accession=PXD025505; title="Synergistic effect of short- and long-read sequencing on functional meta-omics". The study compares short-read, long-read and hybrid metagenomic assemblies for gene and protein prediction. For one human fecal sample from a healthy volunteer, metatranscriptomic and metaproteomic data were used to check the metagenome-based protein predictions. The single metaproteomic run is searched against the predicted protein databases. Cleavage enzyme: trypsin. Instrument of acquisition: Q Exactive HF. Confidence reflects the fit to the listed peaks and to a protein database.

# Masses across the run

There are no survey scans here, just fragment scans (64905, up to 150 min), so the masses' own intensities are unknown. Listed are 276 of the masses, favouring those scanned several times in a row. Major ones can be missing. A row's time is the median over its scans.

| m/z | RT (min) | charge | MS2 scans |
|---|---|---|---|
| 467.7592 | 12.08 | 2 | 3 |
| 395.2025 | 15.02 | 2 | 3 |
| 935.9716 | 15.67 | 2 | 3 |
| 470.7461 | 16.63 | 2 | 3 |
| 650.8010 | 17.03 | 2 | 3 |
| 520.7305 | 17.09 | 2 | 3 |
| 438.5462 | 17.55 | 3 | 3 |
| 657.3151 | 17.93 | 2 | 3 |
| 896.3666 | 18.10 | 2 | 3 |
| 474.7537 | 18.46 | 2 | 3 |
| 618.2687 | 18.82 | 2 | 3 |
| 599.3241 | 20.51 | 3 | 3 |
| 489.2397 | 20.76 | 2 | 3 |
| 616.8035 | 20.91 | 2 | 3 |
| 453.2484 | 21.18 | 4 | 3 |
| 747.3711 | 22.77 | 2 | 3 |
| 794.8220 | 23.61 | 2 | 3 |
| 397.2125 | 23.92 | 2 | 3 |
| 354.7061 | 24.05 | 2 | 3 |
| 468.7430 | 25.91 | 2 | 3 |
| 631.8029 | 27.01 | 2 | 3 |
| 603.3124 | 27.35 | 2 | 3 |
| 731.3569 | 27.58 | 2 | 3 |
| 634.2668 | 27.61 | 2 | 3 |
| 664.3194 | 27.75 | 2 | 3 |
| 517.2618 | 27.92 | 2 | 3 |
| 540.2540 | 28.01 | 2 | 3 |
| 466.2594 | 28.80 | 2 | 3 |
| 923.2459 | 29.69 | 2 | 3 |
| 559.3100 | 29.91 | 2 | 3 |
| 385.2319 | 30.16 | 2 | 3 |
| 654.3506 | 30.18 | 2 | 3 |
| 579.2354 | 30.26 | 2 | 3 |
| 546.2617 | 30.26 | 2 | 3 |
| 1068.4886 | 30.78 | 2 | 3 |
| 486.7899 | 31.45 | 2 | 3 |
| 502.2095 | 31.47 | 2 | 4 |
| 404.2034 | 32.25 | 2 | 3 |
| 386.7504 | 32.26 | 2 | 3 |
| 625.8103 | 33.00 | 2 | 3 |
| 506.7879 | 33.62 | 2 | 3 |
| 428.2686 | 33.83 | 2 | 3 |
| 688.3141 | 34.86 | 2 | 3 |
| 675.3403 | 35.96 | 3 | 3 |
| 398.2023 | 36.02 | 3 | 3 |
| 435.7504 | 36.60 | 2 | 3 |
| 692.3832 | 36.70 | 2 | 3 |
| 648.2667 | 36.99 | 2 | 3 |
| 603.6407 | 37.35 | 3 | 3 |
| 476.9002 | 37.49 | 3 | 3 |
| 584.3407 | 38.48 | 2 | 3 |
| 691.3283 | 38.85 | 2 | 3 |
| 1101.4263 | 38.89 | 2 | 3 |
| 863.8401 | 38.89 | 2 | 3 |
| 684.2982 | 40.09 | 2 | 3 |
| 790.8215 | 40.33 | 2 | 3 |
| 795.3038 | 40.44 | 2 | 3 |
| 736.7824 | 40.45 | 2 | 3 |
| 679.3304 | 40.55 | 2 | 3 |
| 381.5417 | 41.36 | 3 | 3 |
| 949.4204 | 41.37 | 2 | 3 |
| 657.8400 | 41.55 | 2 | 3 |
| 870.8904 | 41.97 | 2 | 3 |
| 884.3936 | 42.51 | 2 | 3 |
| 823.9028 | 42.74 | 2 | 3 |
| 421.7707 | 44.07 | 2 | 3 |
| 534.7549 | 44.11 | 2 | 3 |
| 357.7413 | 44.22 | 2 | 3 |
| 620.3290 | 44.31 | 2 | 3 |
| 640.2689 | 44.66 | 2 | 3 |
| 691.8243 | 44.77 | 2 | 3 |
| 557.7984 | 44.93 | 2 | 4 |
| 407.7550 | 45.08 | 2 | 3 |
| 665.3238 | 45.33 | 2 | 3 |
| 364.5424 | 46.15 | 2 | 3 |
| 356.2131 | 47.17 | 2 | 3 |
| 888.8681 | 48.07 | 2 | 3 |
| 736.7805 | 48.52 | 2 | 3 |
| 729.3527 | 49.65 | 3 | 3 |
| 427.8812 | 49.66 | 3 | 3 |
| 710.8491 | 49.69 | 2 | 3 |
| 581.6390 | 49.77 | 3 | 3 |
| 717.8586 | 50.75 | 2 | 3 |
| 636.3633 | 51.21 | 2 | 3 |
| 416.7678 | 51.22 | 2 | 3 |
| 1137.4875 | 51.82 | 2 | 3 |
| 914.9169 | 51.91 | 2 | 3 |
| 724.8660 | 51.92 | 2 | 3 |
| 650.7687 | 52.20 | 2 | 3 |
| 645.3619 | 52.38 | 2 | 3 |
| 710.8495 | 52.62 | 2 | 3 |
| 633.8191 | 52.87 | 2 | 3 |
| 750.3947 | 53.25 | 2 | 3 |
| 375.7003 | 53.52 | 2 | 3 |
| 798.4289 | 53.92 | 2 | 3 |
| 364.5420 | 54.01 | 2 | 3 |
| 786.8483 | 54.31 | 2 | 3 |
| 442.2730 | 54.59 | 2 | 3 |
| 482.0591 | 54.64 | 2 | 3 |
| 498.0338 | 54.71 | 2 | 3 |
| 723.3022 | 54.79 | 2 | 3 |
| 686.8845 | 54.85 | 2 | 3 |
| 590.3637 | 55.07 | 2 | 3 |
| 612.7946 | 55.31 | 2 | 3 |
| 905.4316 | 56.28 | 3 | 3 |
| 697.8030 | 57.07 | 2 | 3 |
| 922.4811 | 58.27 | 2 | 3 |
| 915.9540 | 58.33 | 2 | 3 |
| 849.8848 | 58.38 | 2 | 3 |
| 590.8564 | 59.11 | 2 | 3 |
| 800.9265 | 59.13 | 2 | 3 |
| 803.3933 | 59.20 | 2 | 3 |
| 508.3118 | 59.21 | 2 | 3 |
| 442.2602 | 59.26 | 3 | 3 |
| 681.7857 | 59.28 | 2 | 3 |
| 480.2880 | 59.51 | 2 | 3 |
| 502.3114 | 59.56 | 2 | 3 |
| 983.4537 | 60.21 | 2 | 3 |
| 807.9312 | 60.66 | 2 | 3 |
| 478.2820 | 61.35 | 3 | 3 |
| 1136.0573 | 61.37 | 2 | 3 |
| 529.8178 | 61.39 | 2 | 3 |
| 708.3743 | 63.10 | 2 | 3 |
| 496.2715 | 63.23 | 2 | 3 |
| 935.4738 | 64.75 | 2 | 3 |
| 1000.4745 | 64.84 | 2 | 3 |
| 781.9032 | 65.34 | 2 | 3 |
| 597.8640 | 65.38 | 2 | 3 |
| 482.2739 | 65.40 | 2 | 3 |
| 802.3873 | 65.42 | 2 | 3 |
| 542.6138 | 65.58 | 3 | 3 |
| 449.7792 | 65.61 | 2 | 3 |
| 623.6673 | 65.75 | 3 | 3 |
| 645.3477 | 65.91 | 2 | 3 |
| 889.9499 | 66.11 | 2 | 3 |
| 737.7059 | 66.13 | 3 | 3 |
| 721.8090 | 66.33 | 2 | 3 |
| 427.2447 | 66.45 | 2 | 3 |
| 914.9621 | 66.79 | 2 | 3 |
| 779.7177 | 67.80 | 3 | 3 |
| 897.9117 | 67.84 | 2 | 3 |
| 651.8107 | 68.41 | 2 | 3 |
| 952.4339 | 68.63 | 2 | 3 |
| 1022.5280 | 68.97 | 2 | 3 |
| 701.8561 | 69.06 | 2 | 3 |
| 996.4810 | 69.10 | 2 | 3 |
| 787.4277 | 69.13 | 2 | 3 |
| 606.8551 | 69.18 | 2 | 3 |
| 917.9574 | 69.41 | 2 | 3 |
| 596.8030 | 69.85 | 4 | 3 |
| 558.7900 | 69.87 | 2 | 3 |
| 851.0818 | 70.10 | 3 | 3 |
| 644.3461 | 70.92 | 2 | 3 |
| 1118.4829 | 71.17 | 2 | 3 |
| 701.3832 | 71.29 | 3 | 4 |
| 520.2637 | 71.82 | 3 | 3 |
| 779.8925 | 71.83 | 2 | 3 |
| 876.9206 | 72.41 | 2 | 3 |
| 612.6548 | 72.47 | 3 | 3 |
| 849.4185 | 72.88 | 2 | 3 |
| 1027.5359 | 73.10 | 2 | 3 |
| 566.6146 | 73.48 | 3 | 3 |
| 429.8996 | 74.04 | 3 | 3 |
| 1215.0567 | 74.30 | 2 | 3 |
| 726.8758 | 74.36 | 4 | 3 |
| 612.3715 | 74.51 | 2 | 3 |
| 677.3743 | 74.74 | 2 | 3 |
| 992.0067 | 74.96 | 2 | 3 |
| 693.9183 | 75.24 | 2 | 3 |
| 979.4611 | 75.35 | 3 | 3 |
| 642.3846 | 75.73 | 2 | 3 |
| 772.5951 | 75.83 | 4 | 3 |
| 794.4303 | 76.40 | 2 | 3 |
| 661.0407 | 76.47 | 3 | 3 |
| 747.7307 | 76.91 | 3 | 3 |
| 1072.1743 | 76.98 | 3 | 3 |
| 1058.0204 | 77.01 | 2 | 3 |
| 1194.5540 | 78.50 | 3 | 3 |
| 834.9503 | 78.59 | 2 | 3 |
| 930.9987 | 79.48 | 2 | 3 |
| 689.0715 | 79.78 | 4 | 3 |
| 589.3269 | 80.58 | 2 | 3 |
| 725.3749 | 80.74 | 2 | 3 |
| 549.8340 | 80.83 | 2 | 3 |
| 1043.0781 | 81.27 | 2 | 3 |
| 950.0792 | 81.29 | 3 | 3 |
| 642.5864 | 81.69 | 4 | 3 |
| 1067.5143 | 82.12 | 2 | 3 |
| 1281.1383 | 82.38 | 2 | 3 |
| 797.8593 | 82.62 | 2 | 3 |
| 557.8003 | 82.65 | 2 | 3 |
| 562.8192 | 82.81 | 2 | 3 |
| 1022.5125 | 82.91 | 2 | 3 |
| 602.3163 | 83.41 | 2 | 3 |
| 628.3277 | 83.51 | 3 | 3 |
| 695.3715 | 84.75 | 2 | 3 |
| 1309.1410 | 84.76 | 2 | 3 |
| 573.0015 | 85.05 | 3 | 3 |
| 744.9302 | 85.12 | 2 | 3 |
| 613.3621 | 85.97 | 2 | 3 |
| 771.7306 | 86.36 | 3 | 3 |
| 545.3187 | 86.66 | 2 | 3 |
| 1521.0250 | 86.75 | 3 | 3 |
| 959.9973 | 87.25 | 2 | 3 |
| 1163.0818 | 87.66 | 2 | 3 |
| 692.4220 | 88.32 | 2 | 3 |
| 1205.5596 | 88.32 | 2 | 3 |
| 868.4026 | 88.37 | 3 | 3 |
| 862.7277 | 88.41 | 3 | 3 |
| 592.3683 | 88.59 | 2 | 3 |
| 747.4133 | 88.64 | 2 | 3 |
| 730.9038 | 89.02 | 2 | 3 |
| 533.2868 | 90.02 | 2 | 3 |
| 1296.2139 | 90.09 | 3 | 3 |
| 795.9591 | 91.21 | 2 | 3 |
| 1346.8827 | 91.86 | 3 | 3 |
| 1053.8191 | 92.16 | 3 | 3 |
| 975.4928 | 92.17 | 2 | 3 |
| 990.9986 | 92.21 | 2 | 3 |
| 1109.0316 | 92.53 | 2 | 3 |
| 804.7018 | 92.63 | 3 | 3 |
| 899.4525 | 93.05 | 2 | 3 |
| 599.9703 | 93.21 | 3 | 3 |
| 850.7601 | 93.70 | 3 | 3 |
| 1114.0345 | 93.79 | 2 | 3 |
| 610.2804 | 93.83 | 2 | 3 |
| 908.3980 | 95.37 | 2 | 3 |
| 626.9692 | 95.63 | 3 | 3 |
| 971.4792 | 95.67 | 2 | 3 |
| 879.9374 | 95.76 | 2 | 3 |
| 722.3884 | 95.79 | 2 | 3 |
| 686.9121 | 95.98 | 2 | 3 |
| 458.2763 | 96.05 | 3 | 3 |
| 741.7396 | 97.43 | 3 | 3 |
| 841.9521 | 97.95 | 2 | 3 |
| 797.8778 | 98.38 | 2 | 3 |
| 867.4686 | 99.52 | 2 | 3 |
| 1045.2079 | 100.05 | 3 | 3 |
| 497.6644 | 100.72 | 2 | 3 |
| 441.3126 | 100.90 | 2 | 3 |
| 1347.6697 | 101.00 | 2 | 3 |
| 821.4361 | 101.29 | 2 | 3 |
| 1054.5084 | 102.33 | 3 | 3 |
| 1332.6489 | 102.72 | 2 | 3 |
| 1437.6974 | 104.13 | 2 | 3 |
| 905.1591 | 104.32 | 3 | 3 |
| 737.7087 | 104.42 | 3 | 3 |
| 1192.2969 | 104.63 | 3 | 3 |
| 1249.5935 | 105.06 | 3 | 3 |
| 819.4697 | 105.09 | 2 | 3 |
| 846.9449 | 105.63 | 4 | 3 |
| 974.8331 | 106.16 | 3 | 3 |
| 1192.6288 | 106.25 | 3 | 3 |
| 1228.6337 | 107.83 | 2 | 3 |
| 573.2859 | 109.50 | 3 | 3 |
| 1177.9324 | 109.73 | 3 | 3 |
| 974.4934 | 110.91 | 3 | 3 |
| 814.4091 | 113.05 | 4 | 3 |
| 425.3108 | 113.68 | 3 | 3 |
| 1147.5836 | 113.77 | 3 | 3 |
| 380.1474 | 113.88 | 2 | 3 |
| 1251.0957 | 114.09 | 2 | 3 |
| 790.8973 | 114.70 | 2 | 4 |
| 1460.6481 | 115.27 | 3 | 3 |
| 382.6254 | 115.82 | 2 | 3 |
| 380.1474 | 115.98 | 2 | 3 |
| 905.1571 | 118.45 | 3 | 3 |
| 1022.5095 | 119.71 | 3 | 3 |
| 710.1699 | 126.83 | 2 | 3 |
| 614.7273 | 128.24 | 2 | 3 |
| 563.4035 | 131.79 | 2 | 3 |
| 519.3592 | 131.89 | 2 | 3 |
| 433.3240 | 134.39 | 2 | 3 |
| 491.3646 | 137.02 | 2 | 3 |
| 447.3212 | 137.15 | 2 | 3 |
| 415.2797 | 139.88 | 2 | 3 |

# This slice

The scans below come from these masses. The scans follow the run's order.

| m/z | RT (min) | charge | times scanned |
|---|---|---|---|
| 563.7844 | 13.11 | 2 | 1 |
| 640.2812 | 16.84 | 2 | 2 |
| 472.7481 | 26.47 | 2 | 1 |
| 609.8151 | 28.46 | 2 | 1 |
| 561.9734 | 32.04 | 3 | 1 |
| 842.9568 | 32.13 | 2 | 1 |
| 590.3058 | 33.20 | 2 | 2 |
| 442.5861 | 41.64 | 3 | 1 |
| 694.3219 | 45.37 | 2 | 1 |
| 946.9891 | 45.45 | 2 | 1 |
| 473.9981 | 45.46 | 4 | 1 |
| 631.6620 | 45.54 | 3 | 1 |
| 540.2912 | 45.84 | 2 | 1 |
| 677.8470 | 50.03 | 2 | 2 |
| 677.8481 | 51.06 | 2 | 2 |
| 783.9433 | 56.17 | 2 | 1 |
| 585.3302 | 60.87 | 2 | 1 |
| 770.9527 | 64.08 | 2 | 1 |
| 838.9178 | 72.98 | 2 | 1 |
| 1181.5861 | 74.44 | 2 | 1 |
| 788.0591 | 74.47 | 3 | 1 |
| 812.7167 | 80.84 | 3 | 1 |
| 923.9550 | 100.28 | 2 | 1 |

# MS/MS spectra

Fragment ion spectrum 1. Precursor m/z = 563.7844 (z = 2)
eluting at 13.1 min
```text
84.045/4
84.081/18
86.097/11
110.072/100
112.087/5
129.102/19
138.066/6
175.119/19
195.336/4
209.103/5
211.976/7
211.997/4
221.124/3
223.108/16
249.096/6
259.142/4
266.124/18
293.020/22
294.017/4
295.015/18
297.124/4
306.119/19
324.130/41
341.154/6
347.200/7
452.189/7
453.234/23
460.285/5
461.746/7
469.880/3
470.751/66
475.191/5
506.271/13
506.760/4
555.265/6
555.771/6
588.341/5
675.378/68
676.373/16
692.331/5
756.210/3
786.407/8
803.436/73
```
Peaks accounted for: imm(H) at 110.072; y7 at 803.436; y6 at 675.378; y8 2+ at 470.751; b3 at 324.130; y1 at 175.119; b3-H2O at 306.119; internal HQ at 266.124; y9 2+ at 506.271; imm(L/I) at 86.097; y7-NH3 at 786.407; y3 at 347.200; y8-H2O 2+ at 461.746; b4 at 452.189; prec-NH3 2+ iso1 at 555.771; prec-NH3 2+ at 555.265; internal AH at 209.103; y4 at 460.285; imm(R-NH3) at 112.087; y5 at 588.341; y2-NH3 at 259.142; imm(Q-NH3) at 84.045
Best candidate: DAHQSQIATR, secure

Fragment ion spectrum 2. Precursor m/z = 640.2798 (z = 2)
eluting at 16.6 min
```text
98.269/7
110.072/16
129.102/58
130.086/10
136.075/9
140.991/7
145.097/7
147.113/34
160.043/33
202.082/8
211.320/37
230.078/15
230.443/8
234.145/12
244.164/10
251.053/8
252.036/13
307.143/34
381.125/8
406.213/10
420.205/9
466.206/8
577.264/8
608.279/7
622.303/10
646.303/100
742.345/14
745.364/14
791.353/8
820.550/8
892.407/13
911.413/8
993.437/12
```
Peaks accounted for: y6 at 646.303; y1-H2O at 129.102; y1 at 147.113; b2 at 230.078; y7 at 745.364; y8 at 892.407; y2 at 234.145; y9 at 993.437; y1-NH3 at 130.086; y4 at 420.205; a2 at 202.082; prec-CH4SO 2+ at 608.279
Best candidate: NDGTM[Oxidation]VPEGESK, secure

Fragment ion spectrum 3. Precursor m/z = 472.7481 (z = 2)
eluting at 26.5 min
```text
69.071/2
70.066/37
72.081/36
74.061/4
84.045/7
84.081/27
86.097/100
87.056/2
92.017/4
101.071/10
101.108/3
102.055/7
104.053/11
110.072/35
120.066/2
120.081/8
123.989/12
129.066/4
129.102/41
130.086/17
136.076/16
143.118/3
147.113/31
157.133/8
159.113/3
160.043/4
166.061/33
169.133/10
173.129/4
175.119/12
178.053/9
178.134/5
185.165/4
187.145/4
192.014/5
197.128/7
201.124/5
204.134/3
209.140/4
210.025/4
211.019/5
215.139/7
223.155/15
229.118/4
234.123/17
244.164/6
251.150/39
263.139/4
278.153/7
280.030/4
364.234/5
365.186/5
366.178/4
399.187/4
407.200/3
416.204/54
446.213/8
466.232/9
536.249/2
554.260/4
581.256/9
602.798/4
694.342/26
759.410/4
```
Peaks accounted for: imm(L/I) at 86.097; y7 2+ at 416.204; y1-H2O at 129.102; b2 at 251.150; imm(H) at 110.072; y1 at 147.113; imm(K-NH3) at 84.081; y6 at 694.342; y1-NH3 at 130.086; a2 at 223.155; imm(M) at 104.053; y5 at 581.256; y4 at 466.232; y2 at 278.153; internal LD-CO at 201.124; y3 at 365.186; b3 at 364.234; internal HLD at 366.178; internal LD at 229.118; imm(T) at 74.061; y7-H2O 2+ at 407.200; imm(K) at 101.108
Best candidate: IHLDTSMK, secure

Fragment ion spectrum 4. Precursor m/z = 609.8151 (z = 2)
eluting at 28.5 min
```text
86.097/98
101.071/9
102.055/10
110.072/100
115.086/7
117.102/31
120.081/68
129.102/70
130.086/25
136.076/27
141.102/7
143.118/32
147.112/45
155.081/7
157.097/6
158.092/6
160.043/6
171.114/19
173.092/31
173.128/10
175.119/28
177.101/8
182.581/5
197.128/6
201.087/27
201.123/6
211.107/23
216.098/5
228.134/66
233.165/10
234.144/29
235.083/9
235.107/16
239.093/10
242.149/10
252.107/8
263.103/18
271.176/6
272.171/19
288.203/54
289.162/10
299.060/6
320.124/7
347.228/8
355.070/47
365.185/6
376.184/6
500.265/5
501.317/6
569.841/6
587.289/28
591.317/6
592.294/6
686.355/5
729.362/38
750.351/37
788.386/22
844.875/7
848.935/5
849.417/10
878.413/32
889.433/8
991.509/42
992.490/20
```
Peaks accounted for: imm(L/I) at 86.097; b2 at 228.134; y6 at 750.351; y7 at 878.413; y5 at 587.289; y1 at 175.119; imm(Y) at 136.076; b2-NH3 at 211.107; y2 at 272.171; imm(Q) at 101.071; y1-NH3 at 158.092; y4 at 500.265
Best candidate: VQLQYSNNPR, secure

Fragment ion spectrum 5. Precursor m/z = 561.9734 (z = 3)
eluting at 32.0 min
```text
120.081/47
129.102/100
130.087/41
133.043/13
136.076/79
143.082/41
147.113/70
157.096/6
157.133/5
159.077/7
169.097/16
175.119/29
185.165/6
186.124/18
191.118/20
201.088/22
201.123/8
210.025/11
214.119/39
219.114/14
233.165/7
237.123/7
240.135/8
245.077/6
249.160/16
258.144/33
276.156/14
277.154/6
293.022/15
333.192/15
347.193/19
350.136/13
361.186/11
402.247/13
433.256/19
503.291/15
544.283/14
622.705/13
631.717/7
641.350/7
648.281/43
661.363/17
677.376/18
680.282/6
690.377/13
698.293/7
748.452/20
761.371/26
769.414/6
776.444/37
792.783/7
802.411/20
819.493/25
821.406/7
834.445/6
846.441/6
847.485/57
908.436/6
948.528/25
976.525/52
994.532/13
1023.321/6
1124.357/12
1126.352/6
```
Peaks accounted for: y1-H2O at 129.102; y1 at 147.113; y1-NH3 at 130.087; y8 at 802.411; b6 at 641.350; b5-NH3 2+ at 277.154; b7 at 769.414
Best candidate: KAELQAQIDANNAAVK, uncertain
Looks chimeric with: HGC[Carbamidomethyl]LETYC[Carbamidomethyl]SATGVAR, 3+, precursor 561.25. Ions: y1 at 175.119; y4 at 402.247; y5 at 503.291; y7 at 661.363; b6 at 698.293

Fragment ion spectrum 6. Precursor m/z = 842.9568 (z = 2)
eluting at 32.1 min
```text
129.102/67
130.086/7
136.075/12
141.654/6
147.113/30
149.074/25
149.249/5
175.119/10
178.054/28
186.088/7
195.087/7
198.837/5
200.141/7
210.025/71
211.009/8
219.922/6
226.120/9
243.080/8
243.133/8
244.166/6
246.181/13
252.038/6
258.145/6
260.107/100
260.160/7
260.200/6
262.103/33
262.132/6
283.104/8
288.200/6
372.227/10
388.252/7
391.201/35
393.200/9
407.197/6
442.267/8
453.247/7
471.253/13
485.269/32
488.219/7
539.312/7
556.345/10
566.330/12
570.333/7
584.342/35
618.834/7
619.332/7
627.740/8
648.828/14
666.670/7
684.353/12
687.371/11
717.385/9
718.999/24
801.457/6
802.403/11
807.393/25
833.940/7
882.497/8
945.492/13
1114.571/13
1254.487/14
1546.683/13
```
Peaks accounted for: y1-H2O at 129.102; y5-NH3 at 485.269; y1 at 147.113; b12 2+ at 648.828; y11 at 1114.571; y2 at 246.181; b13 2+ at 684.353; y8 at 802.403; y7 at 687.371; y8-NH3 2+ at 393.200; b8 at 882.497; b4 at 442.267; prec-NH3 2+ at 833.940; y1-NH3 at 130.086; b5 at 570.333; y4 at 388.252; b2 at 200.141
Best candidate: KAELQAQIDANNAAVK as its M+1 isotope, secure

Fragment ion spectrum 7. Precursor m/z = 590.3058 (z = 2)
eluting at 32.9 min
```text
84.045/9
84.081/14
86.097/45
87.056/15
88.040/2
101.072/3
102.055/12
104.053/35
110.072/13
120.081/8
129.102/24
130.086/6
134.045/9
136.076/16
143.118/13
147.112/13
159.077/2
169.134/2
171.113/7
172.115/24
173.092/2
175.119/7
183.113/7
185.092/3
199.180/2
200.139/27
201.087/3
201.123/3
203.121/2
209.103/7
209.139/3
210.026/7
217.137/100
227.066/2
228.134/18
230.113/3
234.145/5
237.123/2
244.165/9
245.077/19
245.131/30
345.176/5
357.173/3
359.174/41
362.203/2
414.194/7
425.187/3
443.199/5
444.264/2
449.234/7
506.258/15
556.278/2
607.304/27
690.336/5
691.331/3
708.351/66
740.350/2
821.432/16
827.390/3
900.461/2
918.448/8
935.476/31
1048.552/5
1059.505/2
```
Peaks accounted for: a2 at 217.137; imm(L/I) at 86.097; b3 at 359.174; imm(M) at 104.053; y9 at 935.476; b2 at 245.131; internal LN-CO at 200.139; y1-H2O at 129.102; internal LN at 228.134; y8 at 821.432; imm(N) at 87.056; imm(K-NH3) at 84.081; y1 at 147.112; imm(Q-NH3) at 84.045; y9-NH3 at 918.448; internal VT-H2O at 183.113; y1-NH3 at 130.086; y2 at 234.145; y10 at 1048.552; y3-NH3 at 345.176; imm(Q) at 101.072; internal VT at 201.123; y3 at 362.203; internal SA at 159.077
Best candidate: MLNVTTSAQSK, secure

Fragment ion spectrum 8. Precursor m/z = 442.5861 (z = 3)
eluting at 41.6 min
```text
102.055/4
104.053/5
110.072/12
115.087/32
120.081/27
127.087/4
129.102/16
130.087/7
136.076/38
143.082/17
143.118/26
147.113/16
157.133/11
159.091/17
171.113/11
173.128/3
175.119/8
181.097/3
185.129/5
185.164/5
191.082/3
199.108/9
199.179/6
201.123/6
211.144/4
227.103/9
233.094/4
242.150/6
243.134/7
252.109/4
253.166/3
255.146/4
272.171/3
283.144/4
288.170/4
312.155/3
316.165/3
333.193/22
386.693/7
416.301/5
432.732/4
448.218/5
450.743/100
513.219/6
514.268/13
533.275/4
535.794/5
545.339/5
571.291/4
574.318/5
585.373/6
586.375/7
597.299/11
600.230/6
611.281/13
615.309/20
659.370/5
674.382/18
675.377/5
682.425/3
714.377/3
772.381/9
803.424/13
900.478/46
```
Peaks accounted for: y7 2+ at 450.743; y7 at 900.478; a2 at 115.087; y5 at 674.382; b2 at 143.082; y1-H2O at 129.102; y1 at 147.113; y6 at 803.424; y1-NH3 at 130.087; internal AIG at 242.150; y3 at 416.301; y4 at 545.339; y9 2+ at 535.794; imm(E) at 102.055
Best candidate: AAIGIPEEELRK, secure

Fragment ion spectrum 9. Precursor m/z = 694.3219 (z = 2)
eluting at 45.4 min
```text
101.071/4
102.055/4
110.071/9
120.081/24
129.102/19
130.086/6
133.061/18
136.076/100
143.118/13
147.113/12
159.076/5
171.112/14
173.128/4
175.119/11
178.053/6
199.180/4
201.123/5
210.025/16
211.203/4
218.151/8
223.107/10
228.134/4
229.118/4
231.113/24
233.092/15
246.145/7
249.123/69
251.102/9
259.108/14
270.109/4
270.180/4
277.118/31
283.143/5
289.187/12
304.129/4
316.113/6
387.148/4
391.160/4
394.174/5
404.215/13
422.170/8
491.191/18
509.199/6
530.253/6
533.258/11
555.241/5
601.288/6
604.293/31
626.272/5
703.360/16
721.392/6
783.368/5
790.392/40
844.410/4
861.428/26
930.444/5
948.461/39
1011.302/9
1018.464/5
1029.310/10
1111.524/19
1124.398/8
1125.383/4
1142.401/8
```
Peaks accounted for: imm(Y) at 136.076; a2 at 249.123; y8 at 790.392; y10 at 948.461; y6 at 604.293; b2 at 277.118; y9 at 861.428; imm(F) at 120.081; y1-H2O at 129.102; y11 at 1111.524; y7 at 703.360; internal YS-H2O at 233.092; b2-H2O at 259.108; internal VA at 171.112; y4 at 404.215; internal VA-CO at 143.118; y1 at 147.113; y3 at 289.187; y5 at 533.258; internal YS-CO at 223.107; internal YS at 251.102; y2 at 218.151; b3-H2O at 422.170; b4-H2O at 509.199; y1-NH3 at 130.086; internal AED at 316.113; internal SA at 159.076; y2-NH3 at 201.123; y10-H2O at 930.444; a1 at 102.055; internal AEDA at 387.148; y9-NH3 at 844.410
Best candidate: EFYSASVAEDAAK, secure

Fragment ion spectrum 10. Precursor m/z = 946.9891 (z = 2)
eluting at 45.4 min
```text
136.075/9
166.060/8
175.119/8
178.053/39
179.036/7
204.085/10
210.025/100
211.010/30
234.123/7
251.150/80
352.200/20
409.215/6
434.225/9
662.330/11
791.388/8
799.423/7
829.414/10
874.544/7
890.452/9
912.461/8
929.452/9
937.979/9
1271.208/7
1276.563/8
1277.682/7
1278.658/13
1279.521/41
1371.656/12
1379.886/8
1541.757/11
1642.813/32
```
Peaks accounted for: b2 at 251.150; y16 at 1642.813; b3 at 352.200; y13 at 1371.656; y15 at 1541.757; y6 at 662.330; b16-H2O 2+ at 829.414; y4 at 434.225; prec-H2O 2+ at 937.979; y17 2+ at 890.452; y8 at 912.461; b8-H2O at 791.388; b4 at 409.215
Best candidate: LHTGLTADATHLDIDTAK, probable

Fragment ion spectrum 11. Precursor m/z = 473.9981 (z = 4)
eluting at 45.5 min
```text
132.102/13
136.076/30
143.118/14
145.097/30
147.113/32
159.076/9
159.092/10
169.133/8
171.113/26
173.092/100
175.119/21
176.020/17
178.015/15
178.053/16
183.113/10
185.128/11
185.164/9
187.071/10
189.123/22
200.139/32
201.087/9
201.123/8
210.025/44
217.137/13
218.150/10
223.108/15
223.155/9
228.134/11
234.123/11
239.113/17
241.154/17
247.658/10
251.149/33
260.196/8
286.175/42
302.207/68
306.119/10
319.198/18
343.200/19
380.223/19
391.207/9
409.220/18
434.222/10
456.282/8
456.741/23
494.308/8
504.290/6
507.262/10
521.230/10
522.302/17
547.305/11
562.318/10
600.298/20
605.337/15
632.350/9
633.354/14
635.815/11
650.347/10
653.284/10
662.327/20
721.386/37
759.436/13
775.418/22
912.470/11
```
The same neutral mass as scan 10, in a different charge state and at about the same time. The peaks in common include scan 10's b2, b4, y4, y6 and y8.
Peaks accounted for: internal LTA at 286.175; b2 at 251.149; y1 at 147.113; y2-H2O at 200.139; y8 2+ at 456.741; y7 at 775.418; y11 2+ at 600.298; y6 at 662.327; internal GLTA at 343.200; y3 at 319.198; b4 at 409.220; b5 at 522.302; b6-H2O at 605.337; y5 at 547.305; y8 at 912.470; y12 2+ at 635.815; y4 at 434.222; y2 at 218.150; y9 2+ at 507.262; b4-H2O at 391.207; a2 at 223.155; a5 at 494.308; y2-NH3 at 201.123; b5-H2O at 504.290
Best candidate: LHTGLTADATHLDIDTAK, secure

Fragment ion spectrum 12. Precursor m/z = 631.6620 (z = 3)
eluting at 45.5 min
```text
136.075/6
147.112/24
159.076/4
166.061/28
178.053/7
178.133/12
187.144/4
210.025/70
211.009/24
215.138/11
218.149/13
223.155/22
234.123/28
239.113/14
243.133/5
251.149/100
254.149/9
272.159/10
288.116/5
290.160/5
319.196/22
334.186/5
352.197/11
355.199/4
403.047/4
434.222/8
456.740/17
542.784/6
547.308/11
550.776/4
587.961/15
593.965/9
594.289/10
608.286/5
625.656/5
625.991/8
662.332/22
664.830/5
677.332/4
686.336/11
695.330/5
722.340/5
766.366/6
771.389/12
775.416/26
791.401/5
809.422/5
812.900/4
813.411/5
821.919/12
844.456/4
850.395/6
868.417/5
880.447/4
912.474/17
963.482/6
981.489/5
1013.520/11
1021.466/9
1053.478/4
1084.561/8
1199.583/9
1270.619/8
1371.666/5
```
The same neutral mass as scan 10, in a different charge state and at about the same time. Recurring here: scan 10's b2, b3, y4, y6, y8 and y13.
Peaks accounted for: b2 at 251.149; y7 at 775.416; y1 at 147.112; y6 at 662.332; a2 at 223.155; y3 at 319.196; y8 2+ at 456.740; y8 at 912.474; internal HT at 239.113; y2 at 218.149; y16 2+ at 821.919; y15 2+ at 771.389; b3 at 352.197; y5 at 547.308; y13 2+ at 686.336; y9 at 1013.520; internal LT at 215.138; internal TGL at 272.159; y11 at 1199.583; internal TGL-H2O at 254.149; y17 3+ at 593.965; y10 at 1084.561; y4 at 434.222; prec-NH3 3+ at 625.991; y12 at 1270.619; y10 2+ at 542.784; b10-H2O at 963.482; prec-H2O 3+ at 625.656; b13-H2O 2+ at 664.830; internal TAD at 288.116; b8-H2O at 791.401; b10 at 981.489; y13 at 1371.666; b3-H2O at 334.186; y16-H2O 2+ at 812.900; y13-H2O 2+ at 677.332; internal TG at 159.076; internal LT-CO at 187.144; b9 at 880.447; b11-H2O 2+ at 550.776
Best candidate: LHTGLTADATHLDIDTAK, secure

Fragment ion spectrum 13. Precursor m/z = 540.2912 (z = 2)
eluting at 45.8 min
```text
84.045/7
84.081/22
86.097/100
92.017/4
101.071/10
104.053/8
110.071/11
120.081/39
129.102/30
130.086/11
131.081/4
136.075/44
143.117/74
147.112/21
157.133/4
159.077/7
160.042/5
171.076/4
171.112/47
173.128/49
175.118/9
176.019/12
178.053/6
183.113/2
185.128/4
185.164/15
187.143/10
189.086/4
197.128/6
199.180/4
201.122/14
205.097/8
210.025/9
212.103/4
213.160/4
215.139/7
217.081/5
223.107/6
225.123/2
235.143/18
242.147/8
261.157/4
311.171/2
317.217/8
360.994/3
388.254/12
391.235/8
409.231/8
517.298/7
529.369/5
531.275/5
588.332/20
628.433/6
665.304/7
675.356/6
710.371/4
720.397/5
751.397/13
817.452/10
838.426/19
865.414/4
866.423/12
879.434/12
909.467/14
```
Peaks accounted for: imm(L/I) at 86.097; a2 at 143.117; b2 at 171.112; imm(Y) at 136.075; y1-H2O at 129.102; imm(K-NH3) at 84.081; y1 at 147.112; y6 at 588.332; y8 at 838.426; y9 at 909.467; y7 at 751.397; y4 at 388.254; y1-NH3 at 130.086; y3 at 317.217; b3 at 242.147; imm(E-H2O) at 84.045; y5 at 517.298; internal AS at 159.077; internal LA-CO at 157.133; internal LA at 185.128; internal AS-CO at 131.081; b4-H2O at 311.171
Best candidate: GLASYAEAGIK, secure

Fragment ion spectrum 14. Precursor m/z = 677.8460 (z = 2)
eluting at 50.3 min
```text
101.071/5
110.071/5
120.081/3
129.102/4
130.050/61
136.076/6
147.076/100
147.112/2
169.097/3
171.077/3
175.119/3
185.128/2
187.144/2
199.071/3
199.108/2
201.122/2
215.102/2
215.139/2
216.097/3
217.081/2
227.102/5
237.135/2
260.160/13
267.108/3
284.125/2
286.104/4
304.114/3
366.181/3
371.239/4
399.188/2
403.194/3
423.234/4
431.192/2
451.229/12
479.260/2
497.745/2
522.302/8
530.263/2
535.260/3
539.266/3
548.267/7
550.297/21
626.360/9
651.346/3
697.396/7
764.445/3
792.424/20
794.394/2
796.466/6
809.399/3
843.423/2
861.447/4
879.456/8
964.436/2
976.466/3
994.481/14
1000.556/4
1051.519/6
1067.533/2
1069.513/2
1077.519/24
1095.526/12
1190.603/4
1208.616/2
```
Peaks accounted for: y1 at 147.076; y1-NH3 at 130.050; b10-H2O at 1077.519; b5 at 550.297; b7 at 792.424; b9 at 994.481; y2 at 260.160; b10 at 1095.526; b4 at 451.229; b8 at 879.456; a5 at 522.302; b10 2+ at 548.267; imm(Q) at 101.071; imm(H) at 110.071; internal SDT-H2O at 286.104; b8-H2O at 861.447; a4 at 423.234; b11-H2O at 1190.603; internal EH at 267.108; internal DT-H2O at 199.071; internal SDT at 304.114; b10-H2O 2+ at 539.266; b9-H2O at 976.466; internal TI-CO at 187.144; internal DT at 217.081; internal HV at 237.135; b9 2+ at 497.745; internal TI at 215.139; b2 at 185.128; b11 at 1208.616; a10 at 1067.533; internal LS at 201.122; internal HVEL at 479.260
Best candidate: LAEHVELSDTIQ, secure

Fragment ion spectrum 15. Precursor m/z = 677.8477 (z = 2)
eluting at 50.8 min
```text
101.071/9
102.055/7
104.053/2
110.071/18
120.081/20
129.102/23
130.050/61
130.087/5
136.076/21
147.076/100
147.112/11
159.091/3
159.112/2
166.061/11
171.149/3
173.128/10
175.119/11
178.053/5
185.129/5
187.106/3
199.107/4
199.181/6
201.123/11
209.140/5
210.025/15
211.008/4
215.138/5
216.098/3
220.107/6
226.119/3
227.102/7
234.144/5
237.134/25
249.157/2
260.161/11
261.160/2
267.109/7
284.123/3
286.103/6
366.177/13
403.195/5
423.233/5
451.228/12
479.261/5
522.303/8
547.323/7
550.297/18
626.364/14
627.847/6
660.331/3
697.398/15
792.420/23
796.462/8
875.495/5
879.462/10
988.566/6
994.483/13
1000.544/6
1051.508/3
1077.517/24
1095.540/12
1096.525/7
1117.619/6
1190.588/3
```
The same precursor as scan 14. Shared peaks include scan 14's b4, b5, b7, b8, b9, b10, y1 and y2.
Peaks accounted for: y1 at 147.076; y1-NH3 at 130.050; internal HV at 237.134; b10-H2O at 1077.517; b7 at 792.420; b5 at 550.297; imm(H) at 110.071; internal EHV at 366.177; b9 at 994.483; b10 at 1095.540; b4 at 451.228; y2 at 260.161; internal LS at 201.123; internal LS-CO at 173.128; b8 at 879.462; imm(Q) at 101.071; a5 at 522.303; internal EH at 267.109; imm(E) at 102.055; internal HV-CO at 209.140; a4 at 423.233; internal HVEL at 479.261; internal TI at 215.138; b2 at 185.129; b11-H2O at 1190.588
Best candidate: LAEHVELSDTIQ, secure

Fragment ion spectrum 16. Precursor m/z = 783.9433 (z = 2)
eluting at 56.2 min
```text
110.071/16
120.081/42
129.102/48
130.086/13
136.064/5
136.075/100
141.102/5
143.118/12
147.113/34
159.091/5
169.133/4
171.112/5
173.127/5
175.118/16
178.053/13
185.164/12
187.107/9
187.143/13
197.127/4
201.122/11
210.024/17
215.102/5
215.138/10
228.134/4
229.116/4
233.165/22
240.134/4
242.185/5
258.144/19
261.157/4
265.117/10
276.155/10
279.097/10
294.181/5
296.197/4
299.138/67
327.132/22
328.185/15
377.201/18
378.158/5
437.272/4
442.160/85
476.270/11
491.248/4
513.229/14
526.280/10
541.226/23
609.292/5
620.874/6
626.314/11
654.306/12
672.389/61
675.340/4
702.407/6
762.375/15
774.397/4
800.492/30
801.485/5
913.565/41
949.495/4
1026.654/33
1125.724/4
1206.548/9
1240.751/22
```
Peaks accounted for: imm(Y) at 136.075; b3 at 442.160; a2 at 299.138; y6 at 672.389; y1-H2O at 129.102; y8 at 913.565; y1 at 147.113; y9 at 1026.654; y7 at 800.492; b4 at 541.226; b2 at 327.132; y11 at 1240.751; y2-H2O at 258.144; y3 at 377.201; y6-NH3 2+ at 328.185; a4 at 513.229; y1-NH3 at 130.086; b5 at 654.306; a5 at 626.314; y4 at 476.270; internal VT at 201.122; y2 at 276.155; internal YD at 279.097; internal DV-CO at 187.107; y11 2+ at 620.874; y12 2+ at 702.407; internal LK at 242.185; internal VT-CO at 173.127; internal DV at 215.102; y10 at 1125.724; internal PV-CO at 169.133; internal PVV at 296.197; internal PV at 197.127; internal YDVI at 491.248
Best candidate: YYDVILKPVVTEK, secure

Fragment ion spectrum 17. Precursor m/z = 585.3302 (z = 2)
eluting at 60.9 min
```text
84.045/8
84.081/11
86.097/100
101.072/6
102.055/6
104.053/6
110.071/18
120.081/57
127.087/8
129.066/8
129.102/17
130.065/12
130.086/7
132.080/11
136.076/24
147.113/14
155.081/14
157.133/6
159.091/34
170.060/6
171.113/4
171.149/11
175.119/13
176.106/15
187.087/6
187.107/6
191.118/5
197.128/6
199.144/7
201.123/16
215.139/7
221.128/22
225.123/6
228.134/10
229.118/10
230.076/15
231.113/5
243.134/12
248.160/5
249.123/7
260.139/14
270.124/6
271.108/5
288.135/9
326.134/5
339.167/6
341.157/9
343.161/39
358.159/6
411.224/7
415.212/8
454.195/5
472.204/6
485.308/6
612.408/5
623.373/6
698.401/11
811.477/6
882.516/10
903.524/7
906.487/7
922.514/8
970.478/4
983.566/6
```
Peaks accounted for: imm(L/I) at 86.097; imm(W) at 159.091; imm(H) at 110.071; y1-H2O at 129.102; y1 at 147.113; a2 at 260.139; y6 at 698.401; imm(K-NH3) at 84.081; y8 at 882.516; b2 at 288.135; b3-H2O at 341.157; y3 at 415.212; y1-NH3 at 130.086; b2-H2O at 270.124; y9 at 983.566; y7 at 811.477; imm(M) at 104.053
Best candidate: WTAILGLHMK, secure

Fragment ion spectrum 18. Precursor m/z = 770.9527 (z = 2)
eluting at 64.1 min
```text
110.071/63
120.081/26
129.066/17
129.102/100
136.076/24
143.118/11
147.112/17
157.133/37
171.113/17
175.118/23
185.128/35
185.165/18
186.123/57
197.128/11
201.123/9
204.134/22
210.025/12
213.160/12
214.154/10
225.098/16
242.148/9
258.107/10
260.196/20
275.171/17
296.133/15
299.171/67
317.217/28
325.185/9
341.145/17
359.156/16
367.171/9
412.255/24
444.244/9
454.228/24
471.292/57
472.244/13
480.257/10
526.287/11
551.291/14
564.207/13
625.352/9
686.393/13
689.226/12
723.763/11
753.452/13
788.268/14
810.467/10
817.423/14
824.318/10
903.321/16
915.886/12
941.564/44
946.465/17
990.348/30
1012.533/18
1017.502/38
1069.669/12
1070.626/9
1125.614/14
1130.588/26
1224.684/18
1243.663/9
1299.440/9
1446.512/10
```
Peaks accounted for: y9 2+ at 471.292; y9 at 941.564; y3 at 317.217; b5-H2O at 454.228; y2 at 260.196; b10 at 1012.533; b12 at 1224.684; b2 at 129.066; b4-H2O at 341.145; b4 at 359.156; b11 at 1125.614; b5 at 472.244; y10 at 1069.669; internal PSIDL at 526.287; b3 at 258.107; internal PSIDLV at 625.352; a5 at 444.244
Best candidate: GAETLKPSIDLVGKI, secure

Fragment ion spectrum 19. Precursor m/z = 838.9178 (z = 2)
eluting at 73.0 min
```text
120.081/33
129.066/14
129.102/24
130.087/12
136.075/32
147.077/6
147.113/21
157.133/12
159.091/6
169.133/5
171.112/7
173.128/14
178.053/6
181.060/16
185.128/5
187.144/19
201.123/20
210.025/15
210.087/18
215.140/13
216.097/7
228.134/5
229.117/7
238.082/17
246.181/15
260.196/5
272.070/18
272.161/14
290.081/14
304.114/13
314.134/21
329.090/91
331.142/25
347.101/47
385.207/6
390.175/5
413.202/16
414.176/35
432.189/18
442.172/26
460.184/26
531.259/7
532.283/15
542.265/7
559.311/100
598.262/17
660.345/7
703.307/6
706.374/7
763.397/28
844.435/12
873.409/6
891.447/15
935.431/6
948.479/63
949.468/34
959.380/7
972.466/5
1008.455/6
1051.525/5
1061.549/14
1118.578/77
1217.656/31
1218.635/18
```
Peaks accounted for: y5 at 559.311; b3-H2O at 329.090; y12 at 1118.578; y10 at 948.479; b3 at 347.101; imm(F) at 120.081; y13 at 1217.656; y7 at 763.397; b4-H2O at 442.172; b4 at 460.184; internal C[Carbamidomethyl]GL at 331.142; y1-H2O at 129.102; y1 at 147.113; internal PTD at 314.134; b2-H2O at 272.070; a4 at 432.189; b6-H2O at 598.262; internal PTDV at 413.202; y2 at 246.181; y9 at 891.447; internal GA at 129.066; b2 at 290.081; y11 at 1061.549; y1-NH3 at 130.087; internal GL at 171.112; y6 at 706.374; internal GLG at 228.134
Best candidate: EC[Carbamidomethyl]GLVGLGGAGFPTDVK, secure

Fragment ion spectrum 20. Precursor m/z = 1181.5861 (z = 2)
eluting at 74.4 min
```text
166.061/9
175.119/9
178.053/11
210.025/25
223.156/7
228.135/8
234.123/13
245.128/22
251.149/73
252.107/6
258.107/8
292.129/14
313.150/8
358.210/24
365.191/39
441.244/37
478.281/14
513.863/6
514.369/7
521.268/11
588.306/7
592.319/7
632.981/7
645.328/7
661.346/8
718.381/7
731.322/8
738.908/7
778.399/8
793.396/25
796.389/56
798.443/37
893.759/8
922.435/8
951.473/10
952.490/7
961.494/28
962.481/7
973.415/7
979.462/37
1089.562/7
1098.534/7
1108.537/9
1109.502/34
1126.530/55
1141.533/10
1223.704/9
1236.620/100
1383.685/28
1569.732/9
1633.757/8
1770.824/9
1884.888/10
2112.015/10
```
Peaks accounted for: y11 at 1236.620; b2 at 251.149; y6 at 796.389; b9 at 1126.530; b3 at 365.191; internal PAGSK at 441.244; b8 at 979.462; b9-NH3 at 1109.502; y12 at 1383.685; b7 at 793.396; internal PFI at 358.210; internal FP at 245.128; b4 at 478.281; internal YQ at 292.129; y16 at 1884.888; a8 at 951.473; y18 at 2112.015; b9-H2O at 1108.537; y15 at 1770.824; y2-H2O at 258.107; internal NL at 228.135; internal PAGS at 313.150; b6-H2O at 661.346; b5 at 592.319; a2 at 223.156; b17 2+ at 962.481; internal HN at 252.107
Best candidate: LHNLNSNWFPAGSKPFIYQE, probable

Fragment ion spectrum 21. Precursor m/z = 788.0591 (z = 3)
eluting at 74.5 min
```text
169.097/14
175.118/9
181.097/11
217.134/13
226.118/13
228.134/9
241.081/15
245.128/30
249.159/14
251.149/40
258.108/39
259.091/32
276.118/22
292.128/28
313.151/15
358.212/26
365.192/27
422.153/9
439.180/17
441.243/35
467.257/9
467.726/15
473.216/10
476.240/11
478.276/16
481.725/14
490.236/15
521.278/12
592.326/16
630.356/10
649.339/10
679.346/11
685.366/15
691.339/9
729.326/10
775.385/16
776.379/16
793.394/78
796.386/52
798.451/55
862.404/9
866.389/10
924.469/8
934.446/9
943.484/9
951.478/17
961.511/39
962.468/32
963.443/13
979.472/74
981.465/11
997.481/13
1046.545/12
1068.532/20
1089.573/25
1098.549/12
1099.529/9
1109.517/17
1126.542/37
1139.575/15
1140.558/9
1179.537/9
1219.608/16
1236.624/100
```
The same neutral mass as scan 20, in a different charge state and at about the same time. Shared peaks include scan 20's b2, b3, b4, b7, b8, b9, y6 and y11.
Peaks accounted for: y11 at 1236.624; b7 at 793.394; b8 at 979.472; y6 at 796.386; b2 at 251.149; y2-H2O at 258.108; b9 at 1126.542; internal PAGSK at 441.243; y2-NH3 at 259.091; internal FP at 245.128; internal YQ at 292.128; b3 at 365.192; internal PFI at 358.212; y2 at 276.118; y9 at 1068.532; y3 at 439.180; a8 at 951.478; b9-NH3 at 1109.517; y11-NH3 at 1219.608; b7-H2O at 775.385; b4 at 478.276; y10 at 1139.575; b8 2+ at 490.236; internal PAGS at 313.151; internal PA at 169.097; b8-NH3 2+ at 481.725; internal FP-CO at 217.134; internal PAG at 226.118; internal PFIY at 521.278; a9 at 1098.549; b6 at 679.346; internal NL at 228.134; y3-NH3 at 422.153
Best candidate: LHNLNSNWFPAGSKPFIYQE, secure

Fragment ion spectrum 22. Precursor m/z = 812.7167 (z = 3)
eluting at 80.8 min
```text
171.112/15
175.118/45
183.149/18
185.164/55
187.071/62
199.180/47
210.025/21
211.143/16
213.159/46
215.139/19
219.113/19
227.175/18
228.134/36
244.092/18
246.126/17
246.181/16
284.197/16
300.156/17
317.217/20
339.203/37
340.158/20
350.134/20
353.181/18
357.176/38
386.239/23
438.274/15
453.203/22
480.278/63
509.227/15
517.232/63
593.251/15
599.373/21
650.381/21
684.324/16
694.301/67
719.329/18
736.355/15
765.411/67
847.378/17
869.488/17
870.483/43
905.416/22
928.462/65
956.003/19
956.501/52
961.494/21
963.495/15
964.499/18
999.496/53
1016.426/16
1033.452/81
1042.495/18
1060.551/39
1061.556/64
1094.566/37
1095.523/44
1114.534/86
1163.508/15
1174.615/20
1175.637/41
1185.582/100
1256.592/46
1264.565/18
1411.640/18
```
Peaks accounted for: y11 at 1185.582; y10 at 1114.534; b9 at 1033.452; y7 at 765.411; b6 at 694.301; y8 at 928.462; b9 2+ at 517.232; y4 at 480.278; b2 at 187.071; y9 at 999.496; y12 at 1256.592; b8 2+ at 453.203; y6 at 650.381; y3 at 317.217; b3 at 350.134; internal PNQ at 340.158; internal FA at 219.113; y2 at 246.181; b9-NH3 at 1016.426; b5 at 593.251; internal AV at 171.112; b10-NH3 at 1163.508
Best candidate: DAYKDTPNQFAADAYDAVYAVK, secure

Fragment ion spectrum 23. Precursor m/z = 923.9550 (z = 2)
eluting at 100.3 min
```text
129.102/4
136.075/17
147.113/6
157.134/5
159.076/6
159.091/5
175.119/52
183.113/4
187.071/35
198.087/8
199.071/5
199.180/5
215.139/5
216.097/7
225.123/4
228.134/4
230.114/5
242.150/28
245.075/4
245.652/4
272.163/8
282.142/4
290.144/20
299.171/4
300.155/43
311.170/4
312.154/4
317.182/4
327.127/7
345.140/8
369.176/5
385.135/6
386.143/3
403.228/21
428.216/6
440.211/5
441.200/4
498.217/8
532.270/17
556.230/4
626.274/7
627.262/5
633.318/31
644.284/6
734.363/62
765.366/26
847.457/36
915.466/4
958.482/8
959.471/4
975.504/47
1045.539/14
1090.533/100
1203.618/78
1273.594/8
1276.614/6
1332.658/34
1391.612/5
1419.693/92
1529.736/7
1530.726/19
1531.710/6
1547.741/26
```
Peaks accounted for: y9 at 1090.533; y10 at 1203.618; y6 at 734.363; y1 at 175.119; y8 at 975.504; y7 at 847.457; y11 at 1332.658; y5 at 633.318; internal IQ at 242.150; y3 at 403.228; y2 at 290.144; y4 at 532.270; y8-NH3 at 958.482; b3 at 272.163; b5-NH3 at 498.217; b6-H2O at 626.274; b6 at 644.284; b2 at 159.076; internal LT at 215.139; b6-NH3 at 627.262; internal DE at 245.075
Best candidate: SAIQDEIS[Formyl]QLTTEIDR, probable

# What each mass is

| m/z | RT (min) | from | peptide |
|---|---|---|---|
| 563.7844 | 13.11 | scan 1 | DAHQSQIATR |
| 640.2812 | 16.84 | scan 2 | NDGTM[Oxidation]VPEGESK |
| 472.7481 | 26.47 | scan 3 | IHLDTSMK |
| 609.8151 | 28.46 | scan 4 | VQLQYSNNPR |
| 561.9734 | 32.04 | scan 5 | KAELQAQIDANNAAVK (uncertain) |
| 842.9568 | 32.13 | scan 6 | KAELQAQIDANNAAVK as its M+1 isotope |
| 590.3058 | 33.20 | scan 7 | MLNVTTSAQSK |
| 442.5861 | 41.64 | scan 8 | AAIGIPEEELRK |
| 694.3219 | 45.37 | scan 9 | EFYSASVAEDAAK |
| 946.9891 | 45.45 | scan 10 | LHTGLTADATHLDIDTAK |
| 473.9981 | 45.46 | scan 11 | LHTGLTADATHLDIDTAK |
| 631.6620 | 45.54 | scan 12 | LHTGLTADATHLDIDTAK |
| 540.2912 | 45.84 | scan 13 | GLASYAEAGIK |
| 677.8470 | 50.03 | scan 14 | LAEHVELSDTIQ |
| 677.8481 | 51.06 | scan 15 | LAEHVELSDTIQ |
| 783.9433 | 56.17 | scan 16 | YYDVILKPVVTEK |
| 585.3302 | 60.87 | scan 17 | WTAILGLHMK |
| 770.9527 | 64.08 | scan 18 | GAETLKPSIDLVGKI |
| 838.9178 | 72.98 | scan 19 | EC[Carbamidomethyl]GLVGLGGAGFPTDVK |
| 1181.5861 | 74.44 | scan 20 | LHNLNSNWFPAGSKPFIYQE |
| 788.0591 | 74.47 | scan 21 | LHNLNSNWFPAGSKPFIYQE |
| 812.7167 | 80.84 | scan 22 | DAYKDTPNQFAADAYDAVYAVK |
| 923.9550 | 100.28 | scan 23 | SAIQDEIS[Formyl]QLTTEIDR |